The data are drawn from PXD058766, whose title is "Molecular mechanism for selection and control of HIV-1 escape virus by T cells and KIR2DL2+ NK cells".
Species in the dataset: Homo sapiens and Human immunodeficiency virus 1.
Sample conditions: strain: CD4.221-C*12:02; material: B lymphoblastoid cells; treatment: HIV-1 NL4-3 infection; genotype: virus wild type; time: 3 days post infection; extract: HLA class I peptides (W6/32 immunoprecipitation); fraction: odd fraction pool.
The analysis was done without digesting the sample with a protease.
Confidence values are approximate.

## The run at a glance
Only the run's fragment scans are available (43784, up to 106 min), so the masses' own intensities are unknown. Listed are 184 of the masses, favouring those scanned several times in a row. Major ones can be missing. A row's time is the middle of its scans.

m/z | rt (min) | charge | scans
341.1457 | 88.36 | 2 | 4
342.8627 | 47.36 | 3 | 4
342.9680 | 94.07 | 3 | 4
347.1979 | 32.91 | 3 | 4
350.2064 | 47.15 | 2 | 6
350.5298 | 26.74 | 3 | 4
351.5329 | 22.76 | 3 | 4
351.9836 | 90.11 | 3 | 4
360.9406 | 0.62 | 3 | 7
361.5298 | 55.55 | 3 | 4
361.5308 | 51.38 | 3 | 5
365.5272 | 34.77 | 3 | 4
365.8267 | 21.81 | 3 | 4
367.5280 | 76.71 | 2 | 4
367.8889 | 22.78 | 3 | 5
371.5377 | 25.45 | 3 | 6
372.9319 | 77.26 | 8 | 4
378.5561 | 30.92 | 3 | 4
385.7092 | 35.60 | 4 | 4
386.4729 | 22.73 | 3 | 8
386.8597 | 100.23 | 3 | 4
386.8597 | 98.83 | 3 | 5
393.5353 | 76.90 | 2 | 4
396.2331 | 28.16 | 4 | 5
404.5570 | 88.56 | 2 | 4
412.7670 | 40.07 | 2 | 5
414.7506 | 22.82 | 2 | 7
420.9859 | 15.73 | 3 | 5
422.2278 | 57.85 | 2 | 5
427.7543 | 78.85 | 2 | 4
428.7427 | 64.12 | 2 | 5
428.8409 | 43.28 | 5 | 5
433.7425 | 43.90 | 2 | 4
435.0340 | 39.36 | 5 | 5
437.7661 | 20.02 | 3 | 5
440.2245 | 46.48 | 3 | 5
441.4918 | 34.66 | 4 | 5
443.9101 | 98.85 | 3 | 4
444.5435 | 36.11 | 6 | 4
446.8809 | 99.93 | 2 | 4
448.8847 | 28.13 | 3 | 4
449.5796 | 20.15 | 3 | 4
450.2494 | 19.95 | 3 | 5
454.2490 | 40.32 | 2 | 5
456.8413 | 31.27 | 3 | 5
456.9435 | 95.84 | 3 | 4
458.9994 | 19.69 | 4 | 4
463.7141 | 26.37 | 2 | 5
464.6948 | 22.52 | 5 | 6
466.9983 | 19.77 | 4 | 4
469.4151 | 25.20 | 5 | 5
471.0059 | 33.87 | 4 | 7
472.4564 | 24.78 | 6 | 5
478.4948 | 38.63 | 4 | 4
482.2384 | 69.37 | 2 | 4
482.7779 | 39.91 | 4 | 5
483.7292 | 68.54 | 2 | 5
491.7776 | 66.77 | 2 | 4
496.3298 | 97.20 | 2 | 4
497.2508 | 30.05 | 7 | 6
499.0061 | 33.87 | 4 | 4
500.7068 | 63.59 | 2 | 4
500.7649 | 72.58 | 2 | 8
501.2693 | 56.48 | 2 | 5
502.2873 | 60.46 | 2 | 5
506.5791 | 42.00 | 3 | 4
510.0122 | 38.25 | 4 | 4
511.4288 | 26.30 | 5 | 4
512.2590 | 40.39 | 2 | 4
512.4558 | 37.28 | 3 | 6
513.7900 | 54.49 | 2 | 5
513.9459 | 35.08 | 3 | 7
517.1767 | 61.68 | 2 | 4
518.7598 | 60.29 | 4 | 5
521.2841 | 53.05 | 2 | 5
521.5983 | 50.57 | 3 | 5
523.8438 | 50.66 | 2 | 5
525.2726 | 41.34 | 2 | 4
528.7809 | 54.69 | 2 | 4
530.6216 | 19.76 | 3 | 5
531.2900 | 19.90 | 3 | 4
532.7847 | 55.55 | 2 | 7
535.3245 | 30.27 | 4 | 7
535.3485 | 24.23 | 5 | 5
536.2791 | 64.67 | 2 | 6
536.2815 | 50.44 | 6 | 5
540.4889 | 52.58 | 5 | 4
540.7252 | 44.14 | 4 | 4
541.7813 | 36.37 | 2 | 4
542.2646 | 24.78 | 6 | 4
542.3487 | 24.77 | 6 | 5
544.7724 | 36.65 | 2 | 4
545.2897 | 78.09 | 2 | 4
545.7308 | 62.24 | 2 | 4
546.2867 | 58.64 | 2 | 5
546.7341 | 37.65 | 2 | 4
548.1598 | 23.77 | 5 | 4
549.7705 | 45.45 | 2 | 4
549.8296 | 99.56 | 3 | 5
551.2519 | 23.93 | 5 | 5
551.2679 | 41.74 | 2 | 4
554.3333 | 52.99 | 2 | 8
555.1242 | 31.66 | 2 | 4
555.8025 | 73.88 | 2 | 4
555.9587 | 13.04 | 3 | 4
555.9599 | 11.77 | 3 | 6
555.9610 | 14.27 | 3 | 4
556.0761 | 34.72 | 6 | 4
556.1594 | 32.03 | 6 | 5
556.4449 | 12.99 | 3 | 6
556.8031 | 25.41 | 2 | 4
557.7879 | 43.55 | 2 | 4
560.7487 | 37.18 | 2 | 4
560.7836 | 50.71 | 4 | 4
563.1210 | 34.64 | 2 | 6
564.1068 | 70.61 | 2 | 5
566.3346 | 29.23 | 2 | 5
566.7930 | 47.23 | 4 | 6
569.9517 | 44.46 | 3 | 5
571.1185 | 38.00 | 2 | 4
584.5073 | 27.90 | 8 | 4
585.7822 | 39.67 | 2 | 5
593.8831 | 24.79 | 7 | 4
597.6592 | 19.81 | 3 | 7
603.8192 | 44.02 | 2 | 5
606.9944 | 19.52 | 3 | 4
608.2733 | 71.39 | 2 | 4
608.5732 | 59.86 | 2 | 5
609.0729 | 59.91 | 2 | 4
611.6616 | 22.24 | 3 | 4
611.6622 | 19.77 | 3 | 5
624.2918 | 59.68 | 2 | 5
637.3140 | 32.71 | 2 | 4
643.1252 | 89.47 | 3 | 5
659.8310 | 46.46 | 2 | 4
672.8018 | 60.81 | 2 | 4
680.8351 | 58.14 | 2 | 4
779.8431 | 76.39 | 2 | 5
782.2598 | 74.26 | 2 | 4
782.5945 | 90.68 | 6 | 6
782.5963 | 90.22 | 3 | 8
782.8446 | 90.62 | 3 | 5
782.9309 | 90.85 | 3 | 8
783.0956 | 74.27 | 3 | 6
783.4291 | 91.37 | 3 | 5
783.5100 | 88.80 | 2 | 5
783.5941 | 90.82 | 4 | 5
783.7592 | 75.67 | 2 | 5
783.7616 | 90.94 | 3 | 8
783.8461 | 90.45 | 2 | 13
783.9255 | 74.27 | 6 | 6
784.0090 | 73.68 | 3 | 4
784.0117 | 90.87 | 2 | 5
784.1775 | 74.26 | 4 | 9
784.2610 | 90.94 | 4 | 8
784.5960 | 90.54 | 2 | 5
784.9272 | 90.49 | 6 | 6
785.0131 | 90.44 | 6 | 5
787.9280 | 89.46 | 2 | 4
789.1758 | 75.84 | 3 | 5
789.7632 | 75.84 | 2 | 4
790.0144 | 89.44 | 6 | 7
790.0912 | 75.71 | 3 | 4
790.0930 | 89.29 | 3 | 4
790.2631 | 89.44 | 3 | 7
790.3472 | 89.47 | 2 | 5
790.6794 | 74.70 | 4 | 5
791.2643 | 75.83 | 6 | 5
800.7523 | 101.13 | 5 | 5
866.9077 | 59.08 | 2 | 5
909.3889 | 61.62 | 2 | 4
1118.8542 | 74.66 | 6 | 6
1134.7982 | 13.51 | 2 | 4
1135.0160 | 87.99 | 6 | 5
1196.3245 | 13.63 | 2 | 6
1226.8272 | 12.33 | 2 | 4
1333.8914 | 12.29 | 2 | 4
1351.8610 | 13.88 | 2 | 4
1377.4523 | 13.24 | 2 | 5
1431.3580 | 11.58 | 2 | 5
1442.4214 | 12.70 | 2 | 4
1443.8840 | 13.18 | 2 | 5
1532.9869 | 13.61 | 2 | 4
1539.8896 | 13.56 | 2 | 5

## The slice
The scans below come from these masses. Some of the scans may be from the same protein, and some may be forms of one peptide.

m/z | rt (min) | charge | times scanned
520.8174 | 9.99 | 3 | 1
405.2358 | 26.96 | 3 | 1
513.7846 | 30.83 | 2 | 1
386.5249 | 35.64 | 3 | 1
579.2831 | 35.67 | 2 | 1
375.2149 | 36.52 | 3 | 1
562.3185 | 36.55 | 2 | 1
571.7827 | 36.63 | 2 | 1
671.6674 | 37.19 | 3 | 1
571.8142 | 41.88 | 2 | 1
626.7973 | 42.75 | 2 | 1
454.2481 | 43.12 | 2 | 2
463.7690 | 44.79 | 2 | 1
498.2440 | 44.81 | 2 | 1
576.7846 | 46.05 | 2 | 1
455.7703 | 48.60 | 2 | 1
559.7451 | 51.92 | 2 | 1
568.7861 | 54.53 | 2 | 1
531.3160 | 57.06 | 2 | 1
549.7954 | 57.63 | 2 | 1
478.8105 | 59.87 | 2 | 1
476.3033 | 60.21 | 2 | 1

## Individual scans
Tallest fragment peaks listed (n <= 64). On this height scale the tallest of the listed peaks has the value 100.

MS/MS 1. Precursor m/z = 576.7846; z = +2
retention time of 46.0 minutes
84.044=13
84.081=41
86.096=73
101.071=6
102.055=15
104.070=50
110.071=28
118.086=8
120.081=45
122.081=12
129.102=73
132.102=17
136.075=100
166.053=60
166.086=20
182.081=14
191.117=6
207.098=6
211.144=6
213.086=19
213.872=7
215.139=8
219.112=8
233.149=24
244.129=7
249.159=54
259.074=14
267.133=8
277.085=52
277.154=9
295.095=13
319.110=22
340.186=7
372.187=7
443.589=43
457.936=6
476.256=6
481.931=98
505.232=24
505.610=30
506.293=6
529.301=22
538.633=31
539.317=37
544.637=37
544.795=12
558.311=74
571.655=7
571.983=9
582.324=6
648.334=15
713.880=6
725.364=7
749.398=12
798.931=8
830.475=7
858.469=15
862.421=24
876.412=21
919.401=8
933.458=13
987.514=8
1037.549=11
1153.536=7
Candidate: YLKQDPLEM[+15.9949]
Confidence: high
From: Interleukin-10 receptor subunit alpha (IL10RA, Q13651)
Identified fragments:
imm. E-H2O 84.044
imm. K-NH3 84.081
imm. L/I 86.096
imm. Q 101.071
imm. E 102.055
imm. Y 136.075
y1 166.053
a2 249.159
y2-H2O 277.085
b2 277.154
y2 295.095
internal PLE 340.186
internal KQD 372.187
y4 505.232
b5 648.334
a7 830.475
b7 858.469
y7 876.412
b8 987.514

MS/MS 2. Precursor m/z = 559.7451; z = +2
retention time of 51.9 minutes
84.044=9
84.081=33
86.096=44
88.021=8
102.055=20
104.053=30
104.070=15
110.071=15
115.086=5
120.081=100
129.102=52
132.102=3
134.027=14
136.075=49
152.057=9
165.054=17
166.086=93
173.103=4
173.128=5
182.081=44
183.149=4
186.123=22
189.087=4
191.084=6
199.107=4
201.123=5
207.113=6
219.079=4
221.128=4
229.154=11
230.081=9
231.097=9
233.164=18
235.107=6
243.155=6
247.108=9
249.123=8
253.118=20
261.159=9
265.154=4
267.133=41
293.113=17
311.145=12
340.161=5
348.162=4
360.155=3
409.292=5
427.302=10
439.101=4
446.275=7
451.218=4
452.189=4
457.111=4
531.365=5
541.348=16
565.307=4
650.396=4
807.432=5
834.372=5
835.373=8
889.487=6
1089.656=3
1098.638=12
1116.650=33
Candidate: MSKDNFETF
Confidence: medium
From: NFX1-type zinc finger-containing protein 1 (ZNFX1, Q9P2E3), if the peptide is right
Identified fragments:
imm. E-H2O 84.044
imm. K-NH3 84.081
imm. E 102.055
imm. M 104.053
imm. F 120.081
y1 166.086
a2 191.084
b2 219.079
y2-H2O 249.123
y2 267.133

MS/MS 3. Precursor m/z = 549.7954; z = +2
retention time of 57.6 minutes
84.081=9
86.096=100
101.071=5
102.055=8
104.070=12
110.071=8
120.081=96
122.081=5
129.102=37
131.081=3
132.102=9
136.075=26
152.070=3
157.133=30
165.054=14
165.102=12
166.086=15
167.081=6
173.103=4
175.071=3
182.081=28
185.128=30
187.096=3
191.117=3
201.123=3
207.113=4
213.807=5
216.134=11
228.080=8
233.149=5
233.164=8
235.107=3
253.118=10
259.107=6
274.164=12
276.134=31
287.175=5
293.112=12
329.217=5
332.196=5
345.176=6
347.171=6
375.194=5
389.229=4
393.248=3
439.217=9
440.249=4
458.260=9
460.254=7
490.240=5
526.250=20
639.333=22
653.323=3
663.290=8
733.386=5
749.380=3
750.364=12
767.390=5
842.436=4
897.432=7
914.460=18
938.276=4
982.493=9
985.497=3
Candidate: LAFQISKEY
Confidence: high
From: ATP-dependent RNA helicase DDX39A (DDX39A, O00148) (or a close relative)
Identified fragments:
imm. K-NH3 84.081
imm. L/I 86.096
imm. Q 101.071
imm. E 102.055
imm. F 120.081
imm. Y 136.075
a2 157.133
y1 182.081
b2 185.128
internal IS 201.123
internal SK 216.134
internal FQ 276.134
y2-H2O 293.112
internal ISK 329.217
b3 332.196
internal SKE 345.176
internal AFQ 347.171
y6-H2O(2+) 375.194
y3 439.217
internal ISKE 458.260
b4 460.254
y4 526.250
y5 639.333
y6-H2O 749.380
y6-NH3 750.364
y6 767.390
y7-NH3 897.432
y7 914.460
y8 985.497

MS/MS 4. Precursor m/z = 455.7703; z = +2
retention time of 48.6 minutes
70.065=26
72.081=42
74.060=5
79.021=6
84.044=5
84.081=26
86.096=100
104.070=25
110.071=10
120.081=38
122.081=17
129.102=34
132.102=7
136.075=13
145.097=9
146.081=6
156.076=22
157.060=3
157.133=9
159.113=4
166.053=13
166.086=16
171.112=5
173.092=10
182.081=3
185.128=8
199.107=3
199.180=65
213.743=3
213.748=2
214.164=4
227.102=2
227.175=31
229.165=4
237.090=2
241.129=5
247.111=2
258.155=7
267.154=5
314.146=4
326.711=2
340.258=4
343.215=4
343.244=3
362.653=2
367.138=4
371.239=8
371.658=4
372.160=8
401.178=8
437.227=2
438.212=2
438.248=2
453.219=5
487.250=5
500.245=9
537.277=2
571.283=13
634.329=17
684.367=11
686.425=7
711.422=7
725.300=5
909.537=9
Candidate: IIIAVSSAH
Confidence: fairly high
From: Molybdopterin synthase catalytic subunit (MOCS2, O96007)
Identified fragments:
imm. V 72.081
imm. L/I 86.096
imm. H 110.071
y1 156.076
internal IA-CO 157.133
internal AV 171.112
internal IA 185.128
a2 199.180
b2 227.175
y3 314.146
b3 340.258
y4 401.178
y5 500.245
y6 571.283
y7 684.367

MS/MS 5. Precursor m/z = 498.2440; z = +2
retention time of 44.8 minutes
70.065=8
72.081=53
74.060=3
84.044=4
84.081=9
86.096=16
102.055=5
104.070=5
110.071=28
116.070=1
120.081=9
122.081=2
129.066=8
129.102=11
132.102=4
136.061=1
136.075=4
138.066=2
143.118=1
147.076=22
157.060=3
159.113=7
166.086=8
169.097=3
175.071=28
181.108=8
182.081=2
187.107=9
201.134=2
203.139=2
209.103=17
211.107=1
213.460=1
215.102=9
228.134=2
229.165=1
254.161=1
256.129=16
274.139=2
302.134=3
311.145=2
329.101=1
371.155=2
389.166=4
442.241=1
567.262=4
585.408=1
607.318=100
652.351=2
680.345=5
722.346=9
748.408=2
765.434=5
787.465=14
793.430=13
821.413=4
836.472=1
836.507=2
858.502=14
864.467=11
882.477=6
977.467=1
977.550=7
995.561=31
Candidate: SSVDPRSTF
Confidence: high
From: F-box only protein 22 (FBXO22, Q8NEZ5)
Identified fragments:
imm. P 70.065
imm. V 72.081
imm. T 74.060
imm. F 120.081
a2 147.076
b2-H2O 157.060
internal SV-CO 159.113
y1 166.086
internal SV-H2O 169.097
b2 175.071
internal SV 187.107
internal VD 215.102
internal PR 254.161
b3-H2O 256.129
b3 274.139
internal SVD 302.134
b4-H2O 371.155
b4 389.166
internal PRST 442.241
y5 607.318
y6 722.346
y7 821.413
Probable co-eluting peptide: HASDRIIAL (2+), giving y1 132.102, y2 203.139, b2 209.103, b5 567.262, y5 585.408, b6 680.345, y7 787.465, b7 793.430, y8 858.502, b8 864.467

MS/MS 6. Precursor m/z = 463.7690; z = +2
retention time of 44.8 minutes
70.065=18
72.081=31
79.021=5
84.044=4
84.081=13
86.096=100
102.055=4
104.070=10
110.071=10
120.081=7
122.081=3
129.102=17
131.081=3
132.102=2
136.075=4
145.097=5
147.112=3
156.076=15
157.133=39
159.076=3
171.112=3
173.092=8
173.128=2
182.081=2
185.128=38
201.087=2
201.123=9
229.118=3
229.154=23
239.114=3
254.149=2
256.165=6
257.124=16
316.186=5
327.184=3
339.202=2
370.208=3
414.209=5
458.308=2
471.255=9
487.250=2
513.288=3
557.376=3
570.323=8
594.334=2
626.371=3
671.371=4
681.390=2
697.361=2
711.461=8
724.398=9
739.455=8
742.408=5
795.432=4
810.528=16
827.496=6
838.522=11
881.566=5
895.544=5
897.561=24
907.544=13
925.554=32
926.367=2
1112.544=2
Candidate: LAATVTITH
Confidence: high
From: Cystathionine gamma-lyase (CTH, P32929)
Identified fragments:
imm. V 72.081
imm. L/I 86.096
imm. H 110.071
internal AT-CO 145.097
y1 156.076
a2 157.133
internal AT 173.092
internal TV-CO 173.128
b2 185.128
internal TV 201.123
y2-H2O 239.114
b3 256.165
y2 257.124
internal TIT 316.186
y6-H2O(2+) 327.184
b4-H2O 339.202
y3 370.208
y4 471.255
y5 570.323
y6 671.371
y7-H2O 724.398
y7 742.408
y8-H2O 795.432

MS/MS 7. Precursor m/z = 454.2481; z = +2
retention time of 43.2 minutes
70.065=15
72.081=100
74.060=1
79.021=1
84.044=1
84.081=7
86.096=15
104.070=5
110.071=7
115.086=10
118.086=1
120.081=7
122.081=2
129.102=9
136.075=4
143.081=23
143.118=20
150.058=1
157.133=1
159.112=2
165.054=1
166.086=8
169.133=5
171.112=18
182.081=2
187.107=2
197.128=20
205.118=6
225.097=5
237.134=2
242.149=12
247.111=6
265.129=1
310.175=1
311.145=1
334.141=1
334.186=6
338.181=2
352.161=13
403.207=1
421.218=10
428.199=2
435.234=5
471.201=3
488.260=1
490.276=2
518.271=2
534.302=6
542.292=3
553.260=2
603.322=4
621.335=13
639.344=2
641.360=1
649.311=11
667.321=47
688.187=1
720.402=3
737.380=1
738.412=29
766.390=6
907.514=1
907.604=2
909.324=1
Candidate: VAALDGAKY
Confidence: high
From: Cystathionine gamma-lyase (CTH, P32929)
Identified fragments:
imm. V 72.081
imm. K-NH3 84.081
imm. L/I 86.096
imm. Y 136.075
a2 143.118
b2 171.112
y1 182.081
b3 242.149
y2 310.175
y5 553.260
y6-NH3 649.311
y7 737.380

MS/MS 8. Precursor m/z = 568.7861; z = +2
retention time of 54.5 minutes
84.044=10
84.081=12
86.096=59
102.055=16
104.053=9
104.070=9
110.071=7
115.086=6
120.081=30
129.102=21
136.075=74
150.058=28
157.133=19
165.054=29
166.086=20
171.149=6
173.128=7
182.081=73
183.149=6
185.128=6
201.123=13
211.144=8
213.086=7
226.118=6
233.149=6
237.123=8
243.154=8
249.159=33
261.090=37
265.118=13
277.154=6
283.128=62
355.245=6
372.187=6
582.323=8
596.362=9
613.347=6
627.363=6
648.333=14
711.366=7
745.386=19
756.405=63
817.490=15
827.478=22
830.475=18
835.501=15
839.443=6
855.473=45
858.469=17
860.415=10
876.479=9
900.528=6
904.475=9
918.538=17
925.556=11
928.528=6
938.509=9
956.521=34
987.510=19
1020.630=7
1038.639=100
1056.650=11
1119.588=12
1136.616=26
Against scan 1, this peptide measures about 16.00 Da lighter. The peaks in common include scan 1's b2, b5, b7 and b8. Moved by the same mass: that scan's y1 to 150.058, y7 to 860.415.
Candidate: YLKQDPLEM
Confidence: high
From: Interleukin-10 receptor subunit alpha (IL10RA, Q13651)
Identified fragments:
imm. E-H2O 84.044
imm. K-NH3 84.081
imm. L/I 86.096
imm. E 102.055
imm. M 104.053
imm. Y 136.075
y1 150.058
a2 249.159
y2-H2O 261.090
b2 277.154
internal KQD 372.187
b5 648.333
b6 745.386
a7 830.475
b7 858.469
y7 860.415
b8 987.510

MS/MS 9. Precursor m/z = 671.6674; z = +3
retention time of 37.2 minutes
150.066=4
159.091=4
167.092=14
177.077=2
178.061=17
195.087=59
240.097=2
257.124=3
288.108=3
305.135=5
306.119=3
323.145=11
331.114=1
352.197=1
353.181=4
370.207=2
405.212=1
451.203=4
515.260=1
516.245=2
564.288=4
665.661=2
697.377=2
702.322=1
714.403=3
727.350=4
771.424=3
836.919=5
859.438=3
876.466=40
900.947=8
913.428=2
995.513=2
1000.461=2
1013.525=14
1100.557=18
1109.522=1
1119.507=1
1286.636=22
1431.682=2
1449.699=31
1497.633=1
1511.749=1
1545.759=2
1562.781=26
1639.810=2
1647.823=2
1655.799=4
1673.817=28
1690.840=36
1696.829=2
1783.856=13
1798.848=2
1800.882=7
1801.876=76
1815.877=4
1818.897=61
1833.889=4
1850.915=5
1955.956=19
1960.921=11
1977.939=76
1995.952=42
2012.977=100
Candidate: GHQQLYWSHPRKFGQGS
Confidence: high
From: Small ribosomal subunit protein uS14 (RPS29, P62273)
Identified fragments:
imm. W 159.091
a2 167.092
b2-H2O 177.077
b2 195.087
internal QQ 257.124
b3-H2O 305.135
b3-NH3 306.119
b3 323.145
internal QQL 370.207
internal QLY 405.212
b4 451.203
b5 564.288
precursor-H2O(3+) 665.661
internal PRKFGQ 714.403
b6 727.350
y14-H2O(2+) 836.919
y8-NH3 859.438
y8 876.466
y15-H2O(2+) 900.947
b7 913.428
y9-H2O 995.513
b8 1000.461
y9 1013.525
y10 1100.557
b9-H2O 1119.507
y11 1286.636
y12-H2O 1431.682
y12 1449.699
y13-NH3 1545.759
y13 1562.781
b13-H2O 1647.823
y14-NH3 1673.817
y14 1690.840
y15-H2O 1800.882
y15-NH3 1801.876
y15 1818.897
b15-NH3 1833.889
b15 1850.915
y16 1955.956
precursor 2012.977

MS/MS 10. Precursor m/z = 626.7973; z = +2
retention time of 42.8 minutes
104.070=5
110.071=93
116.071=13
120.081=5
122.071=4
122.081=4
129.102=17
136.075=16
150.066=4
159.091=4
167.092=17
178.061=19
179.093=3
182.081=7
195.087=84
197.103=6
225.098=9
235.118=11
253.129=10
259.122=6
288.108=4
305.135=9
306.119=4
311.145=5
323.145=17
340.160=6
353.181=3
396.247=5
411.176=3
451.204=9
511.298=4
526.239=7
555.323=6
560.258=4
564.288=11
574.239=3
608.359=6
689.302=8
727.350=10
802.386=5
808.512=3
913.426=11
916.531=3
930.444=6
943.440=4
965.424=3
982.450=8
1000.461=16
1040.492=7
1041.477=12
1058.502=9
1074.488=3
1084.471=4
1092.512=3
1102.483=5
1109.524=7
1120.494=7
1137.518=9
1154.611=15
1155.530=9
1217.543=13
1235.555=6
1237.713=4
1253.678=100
Relative to scan 9, this peptide measures about 760.40 Da lighter. Shared peaks include that scan's b2, b3, b4, b5, b6, b7 and b8. Shifted by that mass: that scan's y8 to 116.071 (y1 here), y9 to 253.129 (y2 here), y10 to 340.160 (y3 here), y11 to 526.239 (y4 here), y12 to 689.302 (y5 here).
Candidate: GHQQLYWSHP
Confidence: high
From: Small ribosomal subunit protein uS14 (RPS29, P62273)
Identified fragments:
imm. H 110.071
y1 116.071
imm. Y 136.075
imm. W 159.091
a2 167.092
b2 195.087
internal SH-CO 197.103
internal SH 225.098
y2-H2O 235.118
y2 253.129
b3-H2O 305.135
b3-NH3 306.119
b3 323.145
y3 340.160
internal WSH 411.176
b4 451.204
y4 526.239
b9-H2O(2+) 560.258
b5 564.288
internal YWSH 574.239
y5 689.302
b6 727.350
y6 802.386
b7 913.426
y7 930.444
b8-H2O 982.450
b8 1000.461
y8-H2O 1040.492
y8-NH3 1041.477
y8 1058.502
a9 1109.524
b9-NH3 1120.494
b9 1137.518

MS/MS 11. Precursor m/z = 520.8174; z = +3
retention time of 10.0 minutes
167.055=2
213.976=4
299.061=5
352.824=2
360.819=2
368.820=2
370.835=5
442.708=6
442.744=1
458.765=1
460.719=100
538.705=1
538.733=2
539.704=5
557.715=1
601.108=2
Candidate: unknown

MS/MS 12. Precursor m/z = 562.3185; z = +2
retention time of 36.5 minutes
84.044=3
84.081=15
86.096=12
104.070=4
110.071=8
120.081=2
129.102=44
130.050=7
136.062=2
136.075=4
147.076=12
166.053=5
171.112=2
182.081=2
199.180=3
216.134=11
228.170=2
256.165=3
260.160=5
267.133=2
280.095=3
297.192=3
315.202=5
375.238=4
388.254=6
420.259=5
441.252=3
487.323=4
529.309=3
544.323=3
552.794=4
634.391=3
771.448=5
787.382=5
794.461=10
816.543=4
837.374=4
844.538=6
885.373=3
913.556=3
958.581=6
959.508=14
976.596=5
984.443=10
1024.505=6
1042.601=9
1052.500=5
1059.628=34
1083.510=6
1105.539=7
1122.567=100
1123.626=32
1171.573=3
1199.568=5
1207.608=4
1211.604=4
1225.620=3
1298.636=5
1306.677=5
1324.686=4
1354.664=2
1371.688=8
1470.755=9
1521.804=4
Candidate: LIRKYGLNM[+15.9949]
Confidence: fairly high
From: Small ribosomal subunit protein uS14 (RPS29, P62273)
Identified fragments:
imm. K-NH3 84.081
imm. L/I 86.096
imm. Y 136.075
y1 166.053
a2 199.180
y2 280.095
a7 816.543
b7 844.538
b8 958.581
precursor 1123.626

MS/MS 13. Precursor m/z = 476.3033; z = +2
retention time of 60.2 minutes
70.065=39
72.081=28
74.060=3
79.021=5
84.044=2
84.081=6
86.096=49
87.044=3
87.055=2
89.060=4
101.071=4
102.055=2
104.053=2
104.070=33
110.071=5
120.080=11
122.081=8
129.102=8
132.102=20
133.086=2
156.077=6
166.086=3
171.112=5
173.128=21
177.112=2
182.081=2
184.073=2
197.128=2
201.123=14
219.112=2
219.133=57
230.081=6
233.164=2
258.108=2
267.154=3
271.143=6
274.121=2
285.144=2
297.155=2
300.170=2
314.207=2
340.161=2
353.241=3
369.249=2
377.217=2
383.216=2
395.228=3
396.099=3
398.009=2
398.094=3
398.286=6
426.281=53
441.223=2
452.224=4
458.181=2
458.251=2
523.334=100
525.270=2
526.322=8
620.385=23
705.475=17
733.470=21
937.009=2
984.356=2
Candidate: RAVVPPISL
Confidence: high
From: Cystathionine gamma-lyase (CTH, P32929)
Identified fragments:
imm. P 70.065
imm. V 72.081
imm. L/I 86.096
y1 132.102
internal AV 171.112
internal VP 197.128
y2-H2O 201.123
y2 219.133
y3-H2O 314.207
internal PPIS 395.228
a4 398.286
b4 426.281
b5 523.334
y5 526.322
b6 620.385
a7 705.475
b7 733.470

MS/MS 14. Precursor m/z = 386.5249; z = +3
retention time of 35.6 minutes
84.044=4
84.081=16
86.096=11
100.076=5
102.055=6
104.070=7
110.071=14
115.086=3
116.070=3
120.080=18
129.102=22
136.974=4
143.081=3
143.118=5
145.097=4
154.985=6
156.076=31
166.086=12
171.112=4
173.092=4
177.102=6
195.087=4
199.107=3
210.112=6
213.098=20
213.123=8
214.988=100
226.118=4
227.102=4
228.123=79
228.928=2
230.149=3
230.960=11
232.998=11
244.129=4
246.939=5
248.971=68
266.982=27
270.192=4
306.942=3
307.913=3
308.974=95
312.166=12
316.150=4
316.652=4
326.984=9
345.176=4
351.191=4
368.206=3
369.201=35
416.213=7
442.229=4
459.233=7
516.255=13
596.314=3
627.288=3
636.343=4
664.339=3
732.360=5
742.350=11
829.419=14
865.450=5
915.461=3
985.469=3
Candidate: ATKDPEGFVGH
Confidence: high
From: Prolyl 4-hydroxylase subunit alpha-1 (P4HA1, P13674)
Identified fragments:
imm. E-H2O 84.044
imm. K-NH3 84.081
imm. E 102.055
imm. H 110.071
imm. F 120.080
a2 145.097
y1 156.076
b2 173.092
y2-H2O 195.087
y2 213.098
y3 312.166
b4 416.213
y4 459.233
y5 516.255
y6-H2O 627.288
y7 742.350
y9 985.469

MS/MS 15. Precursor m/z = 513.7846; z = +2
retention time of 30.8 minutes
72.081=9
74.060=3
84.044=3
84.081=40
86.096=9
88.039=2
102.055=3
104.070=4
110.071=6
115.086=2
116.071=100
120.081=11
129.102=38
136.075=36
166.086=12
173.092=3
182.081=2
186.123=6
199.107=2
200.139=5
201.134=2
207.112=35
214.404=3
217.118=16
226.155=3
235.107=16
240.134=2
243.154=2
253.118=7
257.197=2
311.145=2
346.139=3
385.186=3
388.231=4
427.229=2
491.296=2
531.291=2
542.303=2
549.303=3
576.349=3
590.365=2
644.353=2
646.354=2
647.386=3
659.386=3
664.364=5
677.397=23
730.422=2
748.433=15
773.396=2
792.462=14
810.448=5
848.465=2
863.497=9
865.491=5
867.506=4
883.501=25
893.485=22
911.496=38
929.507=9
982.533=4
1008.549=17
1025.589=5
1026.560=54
Candidate: YAKKVGYTP
Confidence: high
From: Clathrin heavy chain 1 (CLTC, Q00610) (or a close relative)
Identified fragments:
imm. V 72.081
imm. T 74.060
imm. K-NH3 84.081
y1 116.071
imm. Y 136.075
y2-H2O 199.107
internal AK 200.139
a2 207.112
y2 217.118
b2 235.107
internal KK 257.197
b4 491.296
b5 590.365
y6-H2O 646.354
b6 647.386
y6 664.364
y7 792.462
b7 810.448
y8 863.497
a8 883.501
b8-H2O 893.485
b8 911.496
precursor 1026.560

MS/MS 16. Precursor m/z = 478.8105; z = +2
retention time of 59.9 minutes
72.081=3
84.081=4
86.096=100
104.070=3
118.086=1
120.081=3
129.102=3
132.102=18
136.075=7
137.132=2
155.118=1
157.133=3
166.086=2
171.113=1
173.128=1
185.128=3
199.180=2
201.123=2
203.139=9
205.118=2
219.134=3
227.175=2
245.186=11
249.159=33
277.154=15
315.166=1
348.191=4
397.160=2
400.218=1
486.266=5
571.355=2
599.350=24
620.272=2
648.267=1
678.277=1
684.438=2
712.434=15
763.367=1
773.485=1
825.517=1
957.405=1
Candidate: KAASQILIL
Confidence: medium
Identified fragments:
imm. K-NH3 84.081
imm. L/I 86.096
y1 132.102
y2-H2O 227.175
y2 245.186
internal ASQI 400.218
b5 486.266
a6 571.355
b6 599.350
a7 684.438
b7 712.434
b8 825.517

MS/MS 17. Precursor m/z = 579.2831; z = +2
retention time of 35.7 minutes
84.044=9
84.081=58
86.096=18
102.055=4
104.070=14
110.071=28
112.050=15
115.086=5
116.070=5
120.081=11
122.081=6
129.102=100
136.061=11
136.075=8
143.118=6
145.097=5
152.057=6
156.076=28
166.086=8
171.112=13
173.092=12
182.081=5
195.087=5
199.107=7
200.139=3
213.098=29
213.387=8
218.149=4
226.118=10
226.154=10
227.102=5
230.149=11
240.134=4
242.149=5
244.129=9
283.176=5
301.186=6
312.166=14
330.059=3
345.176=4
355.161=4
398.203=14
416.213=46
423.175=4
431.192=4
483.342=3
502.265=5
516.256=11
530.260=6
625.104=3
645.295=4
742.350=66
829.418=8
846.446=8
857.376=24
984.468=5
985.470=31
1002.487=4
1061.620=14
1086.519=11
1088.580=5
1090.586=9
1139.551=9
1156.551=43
The same neutral mass as scan 14, at another charge and at about the same time. The peaks in common include scan 14's b2, b4, y1, y2, y3, y5, y7 and y9.
Candidate: ATKDPEGFVGH
Confidence: high
From: Prolyl 4-hydroxylase subunit alpha-1 (P4HA1, P13674)
Identified fragments:
imm. E-H2O 84.044
imm. K-NH3 84.081
imm. E 102.055
imm. H 110.071
imm. F 120.081
a2 145.097
y1 156.076
b2 173.092
y2-H2O 195.087
internal PE-CO 199.107
y2 213.098
internal PE 227.102
internal TK 230.149
internal KD 244.129
b3-H2O 283.176
b3 301.186
y3 312.166
internal TKD 345.176
b4-H2O 398.203
b4 416.213
internal PEGF 431.192
y5 516.256
internal PEGFV 530.260
y6 645.295
y7 742.350
y8 857.376
b10-H2O 984.468
y9 985.470
b10 1002.487
y10 1086.519

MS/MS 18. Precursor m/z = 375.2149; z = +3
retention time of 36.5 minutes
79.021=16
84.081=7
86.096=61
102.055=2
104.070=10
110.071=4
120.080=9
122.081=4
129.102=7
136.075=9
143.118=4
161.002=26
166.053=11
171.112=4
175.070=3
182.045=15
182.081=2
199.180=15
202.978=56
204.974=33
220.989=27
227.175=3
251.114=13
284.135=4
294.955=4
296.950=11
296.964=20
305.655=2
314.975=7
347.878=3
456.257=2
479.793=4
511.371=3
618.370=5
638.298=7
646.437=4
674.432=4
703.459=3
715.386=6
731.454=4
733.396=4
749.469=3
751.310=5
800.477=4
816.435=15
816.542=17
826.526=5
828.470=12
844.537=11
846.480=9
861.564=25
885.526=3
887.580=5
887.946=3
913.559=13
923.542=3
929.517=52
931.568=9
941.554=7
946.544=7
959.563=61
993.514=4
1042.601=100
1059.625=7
Candidate: LIRKYGLNM[+15.9949]
Confidence: high
From: Small ribosomal subunit protein uS14 (RPS29, P62273)
Identified fragments:
imm. K-NH3 84.081
imm. L/I 86.096
y1-CH4SO 102.055
imm. Y 136.075
y1 166.053
a2 199.180
b2 227.175
b8(2+) 479.793
b4 511.371
a5 646.437
b5 674.432
a6 703.459
b6 731.454
a7 816.542
b7-H2O 826.526
b7 844.537
b8-NH3 941.554
y8-CH4SO 946.544
y8-NH3 993.514

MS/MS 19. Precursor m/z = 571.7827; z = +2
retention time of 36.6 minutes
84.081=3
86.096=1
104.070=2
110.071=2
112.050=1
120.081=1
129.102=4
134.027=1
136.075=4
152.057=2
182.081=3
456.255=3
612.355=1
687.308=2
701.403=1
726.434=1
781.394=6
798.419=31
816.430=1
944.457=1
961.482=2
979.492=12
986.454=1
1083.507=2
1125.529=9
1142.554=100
Candidate: RAIDRADYY
Confidence: high
From: Protein-L-isoaspartate O-methyltransferase domain-containing protein 2 (PCMTD2, Q9NV79)
Identified fragments:
imm. L/I 86.096
imm. Y 136.075
y1 182.081
b4 456.255
b5 612.355
y5 687.308
b7-NH3 781.394
b7 798.419
b8-NH3 944.457
b8 961.482
y8 986.454
precursor 1142.554

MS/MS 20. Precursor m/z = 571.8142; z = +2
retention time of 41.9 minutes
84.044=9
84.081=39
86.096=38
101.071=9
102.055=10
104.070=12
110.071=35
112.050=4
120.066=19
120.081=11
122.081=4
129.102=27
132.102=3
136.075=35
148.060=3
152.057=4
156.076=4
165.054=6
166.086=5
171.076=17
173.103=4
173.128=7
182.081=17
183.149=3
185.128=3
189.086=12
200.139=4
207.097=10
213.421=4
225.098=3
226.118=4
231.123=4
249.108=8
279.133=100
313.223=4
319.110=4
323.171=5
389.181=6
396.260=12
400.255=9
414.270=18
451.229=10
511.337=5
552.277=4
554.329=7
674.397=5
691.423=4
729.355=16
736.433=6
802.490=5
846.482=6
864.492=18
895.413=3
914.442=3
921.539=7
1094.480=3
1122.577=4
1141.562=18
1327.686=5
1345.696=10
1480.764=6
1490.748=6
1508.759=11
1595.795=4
Candidate: KAITPPQQPY
Confidence: high
From: Cyclin-dependent kinase 12 (CDK12, Q9NYV4)
Identified fragments:
imm. Q-NH3 84.044
imm. K-NH3 84.081
imm. L/I 86.096
imm. Q 101.071
imm. Y 136.075
y1 182.081
b2 200.139
y2 279.133
b3 313.223
internal PPQ 323.171
y3-H2O 389.181
b4-H2O 396.260
b4 414.270
internal PPQQ 451.229
y6 729.355
b7 736.433
b8-H2O 846.482
b8 864.492

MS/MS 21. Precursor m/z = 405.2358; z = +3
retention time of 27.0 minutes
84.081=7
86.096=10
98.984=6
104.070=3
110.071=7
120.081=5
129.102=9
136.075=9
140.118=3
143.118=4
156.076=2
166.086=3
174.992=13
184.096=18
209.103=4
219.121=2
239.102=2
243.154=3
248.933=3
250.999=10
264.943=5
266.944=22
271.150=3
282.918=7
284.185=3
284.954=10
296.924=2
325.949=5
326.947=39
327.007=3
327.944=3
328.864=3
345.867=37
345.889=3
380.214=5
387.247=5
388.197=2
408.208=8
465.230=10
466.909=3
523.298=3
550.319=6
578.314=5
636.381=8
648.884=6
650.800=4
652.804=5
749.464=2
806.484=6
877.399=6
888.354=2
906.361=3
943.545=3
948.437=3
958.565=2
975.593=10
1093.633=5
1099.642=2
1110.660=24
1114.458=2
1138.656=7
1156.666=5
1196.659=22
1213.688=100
Candidate: NRHGLIRKYG
Confidence: high
From: Small ribosomal subunit protein uS14 (RPS29, P62273)
Identified fragments:
imm. K-NH3 84.081
imm. L/I 86.096
imm. H 110.071
imm. Y 136.075
y2 239.102
a2 243.154
b2 271.150
a3 380.214
b3 408.208
b4 465.230
y4 523.298
a5 550.319
b5 578.314
y5 636.381
y6 749.464
y7 806.484
y8 943.545
b8-NH3 958.565
b8 975.593
y9 1099.642
a9 1110.660
b9 1138.656
precursor 1213.688

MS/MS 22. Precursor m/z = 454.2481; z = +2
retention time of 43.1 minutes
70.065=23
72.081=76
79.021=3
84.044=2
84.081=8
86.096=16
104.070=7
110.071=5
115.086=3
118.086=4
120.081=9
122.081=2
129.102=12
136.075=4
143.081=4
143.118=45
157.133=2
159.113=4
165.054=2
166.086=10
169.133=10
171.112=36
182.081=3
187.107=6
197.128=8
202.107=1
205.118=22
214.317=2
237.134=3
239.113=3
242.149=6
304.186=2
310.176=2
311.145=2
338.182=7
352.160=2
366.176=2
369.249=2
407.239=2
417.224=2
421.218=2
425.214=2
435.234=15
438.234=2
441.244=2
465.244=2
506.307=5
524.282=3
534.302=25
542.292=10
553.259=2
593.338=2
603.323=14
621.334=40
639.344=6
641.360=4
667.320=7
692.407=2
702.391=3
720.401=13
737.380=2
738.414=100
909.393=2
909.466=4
The same precursor as scan 7 and at about the same time. The peaks in common include that scan's b2, b3, y1, y2, y5 and y7.
Candidate: VAALDGAKY
Confidence: high
From: Cystathionine gamma-lyase (CTH, P32929)
Identified fragments:
imm. V 72.081
imm. K-NH3 84.081
imm. L/I 86.096
imm. Y 136.075
a2 143.118
b2 171.112
y1 182.081
b3 242.149
y2 310.176
y4 438.234
y5 553.259
y7 737.380

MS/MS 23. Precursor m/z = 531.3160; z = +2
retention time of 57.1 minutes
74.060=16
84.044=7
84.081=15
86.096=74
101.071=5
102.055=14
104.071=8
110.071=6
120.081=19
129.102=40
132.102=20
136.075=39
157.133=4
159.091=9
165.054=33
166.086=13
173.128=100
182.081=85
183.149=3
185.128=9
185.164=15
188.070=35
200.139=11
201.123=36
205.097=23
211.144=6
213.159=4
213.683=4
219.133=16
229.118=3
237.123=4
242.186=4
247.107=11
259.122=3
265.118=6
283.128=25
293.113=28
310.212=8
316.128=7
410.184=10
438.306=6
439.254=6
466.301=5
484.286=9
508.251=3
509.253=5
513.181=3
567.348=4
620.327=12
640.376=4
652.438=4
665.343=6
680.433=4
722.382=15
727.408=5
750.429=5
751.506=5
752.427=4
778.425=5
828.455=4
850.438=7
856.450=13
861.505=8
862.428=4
Candidate: TVIKPLVEY
Confidence: high
From: Cyclin-dependent kinase 12 (CDK12, Q9NYV4)
Identified fragments:
a1 74.060
imm. E-H2O 84.044
imm. K-NH3 84.081
imm. L/I 86.096
imm. E 102.055
imm. Y 136.075
a2 173.128
y1 182.081
internal PL-CO 183.149
internal VI-CO 185.164
b2 201.123
internal PL 211.144
internal VI 213.159
internal VE 229.118
internal IK 242.186
y2-H2O 293.113
internal PLV 310.212
internal VIKP 438.306
internal PLVE 439.254
y5 620.327
b6 652.438
b7 751.506
y7 861.505

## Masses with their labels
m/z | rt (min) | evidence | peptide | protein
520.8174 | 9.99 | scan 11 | unassigned | -
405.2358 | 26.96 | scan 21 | NRHGLIRKYG | RPS29
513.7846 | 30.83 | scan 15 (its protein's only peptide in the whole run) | YAKKVGYTP | CLTC (or a close relative) (rests on one peptide)
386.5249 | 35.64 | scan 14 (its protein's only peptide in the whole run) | ATKDPEGFVGH | P4HA1 (rests on one peptide)
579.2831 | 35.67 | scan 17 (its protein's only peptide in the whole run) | ATKDPEGFVGH | P4HA1 (rests on one peptide)
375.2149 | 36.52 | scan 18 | LIRKYGLNM[+15.9949] | RPS29
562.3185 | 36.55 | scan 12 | LIRKYGLNM[+15.9949] | RPS29
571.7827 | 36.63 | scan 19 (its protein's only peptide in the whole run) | RAIDRADYY | PCMTD2 (rests on one peptide)
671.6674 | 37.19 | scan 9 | GHQQLYWSHPRKFGQGS | RPS29
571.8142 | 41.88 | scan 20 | KAITPPQQPY | CDK12
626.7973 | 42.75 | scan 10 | GHQQLYWSHP | RPS29
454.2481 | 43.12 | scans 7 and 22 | VAALDGAKY | CTH
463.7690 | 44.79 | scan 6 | LAATVTITH | CTH
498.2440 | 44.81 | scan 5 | SSVDPRSTF | FBXO22
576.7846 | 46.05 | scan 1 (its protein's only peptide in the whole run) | YLKQDPLEM[+15.9949] | IL10RA (rests on one peptide)
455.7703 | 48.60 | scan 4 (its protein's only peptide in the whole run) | IIIAVSSAH | MOCS2 (rests on one peptide)
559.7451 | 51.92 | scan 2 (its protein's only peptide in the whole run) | MSKDNFETF (uncertain) | ZNFX1, if the peptide is right (rests on one peptide)
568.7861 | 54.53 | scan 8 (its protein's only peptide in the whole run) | YLKQDPLEM | IL10RA (rests on one peptide)
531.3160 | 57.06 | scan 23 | TVIKPLVEY | CDK12
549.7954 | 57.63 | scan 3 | LAFQISKEY | DDX39A (or a close relative)
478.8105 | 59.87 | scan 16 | KAASQILIL (uncertain) | -
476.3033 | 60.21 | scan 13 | RAVVPPISL | CTH

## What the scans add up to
- Scans 6, 7, 13 and 22: 3 peptides of Cystathionine gamma-lyase (CTH, P32929). These scans cover residues 35-43, 75-83 and 91-99 of its 405 residues.
- Scans 9, 10, 12, 18 and 21: 4 peptides of Small ribosomal subunit protein uS14 (RPS29, P62273). These scans cover residues 2-18 and 26-38 of its 56 residues.
- Scans 20 and 23: 2 peptides of Cyclin-dependent kinase 12 (CDK12, Q9NYV4). These scans cover residues 65-73 and 689-698 of its 1490 residues.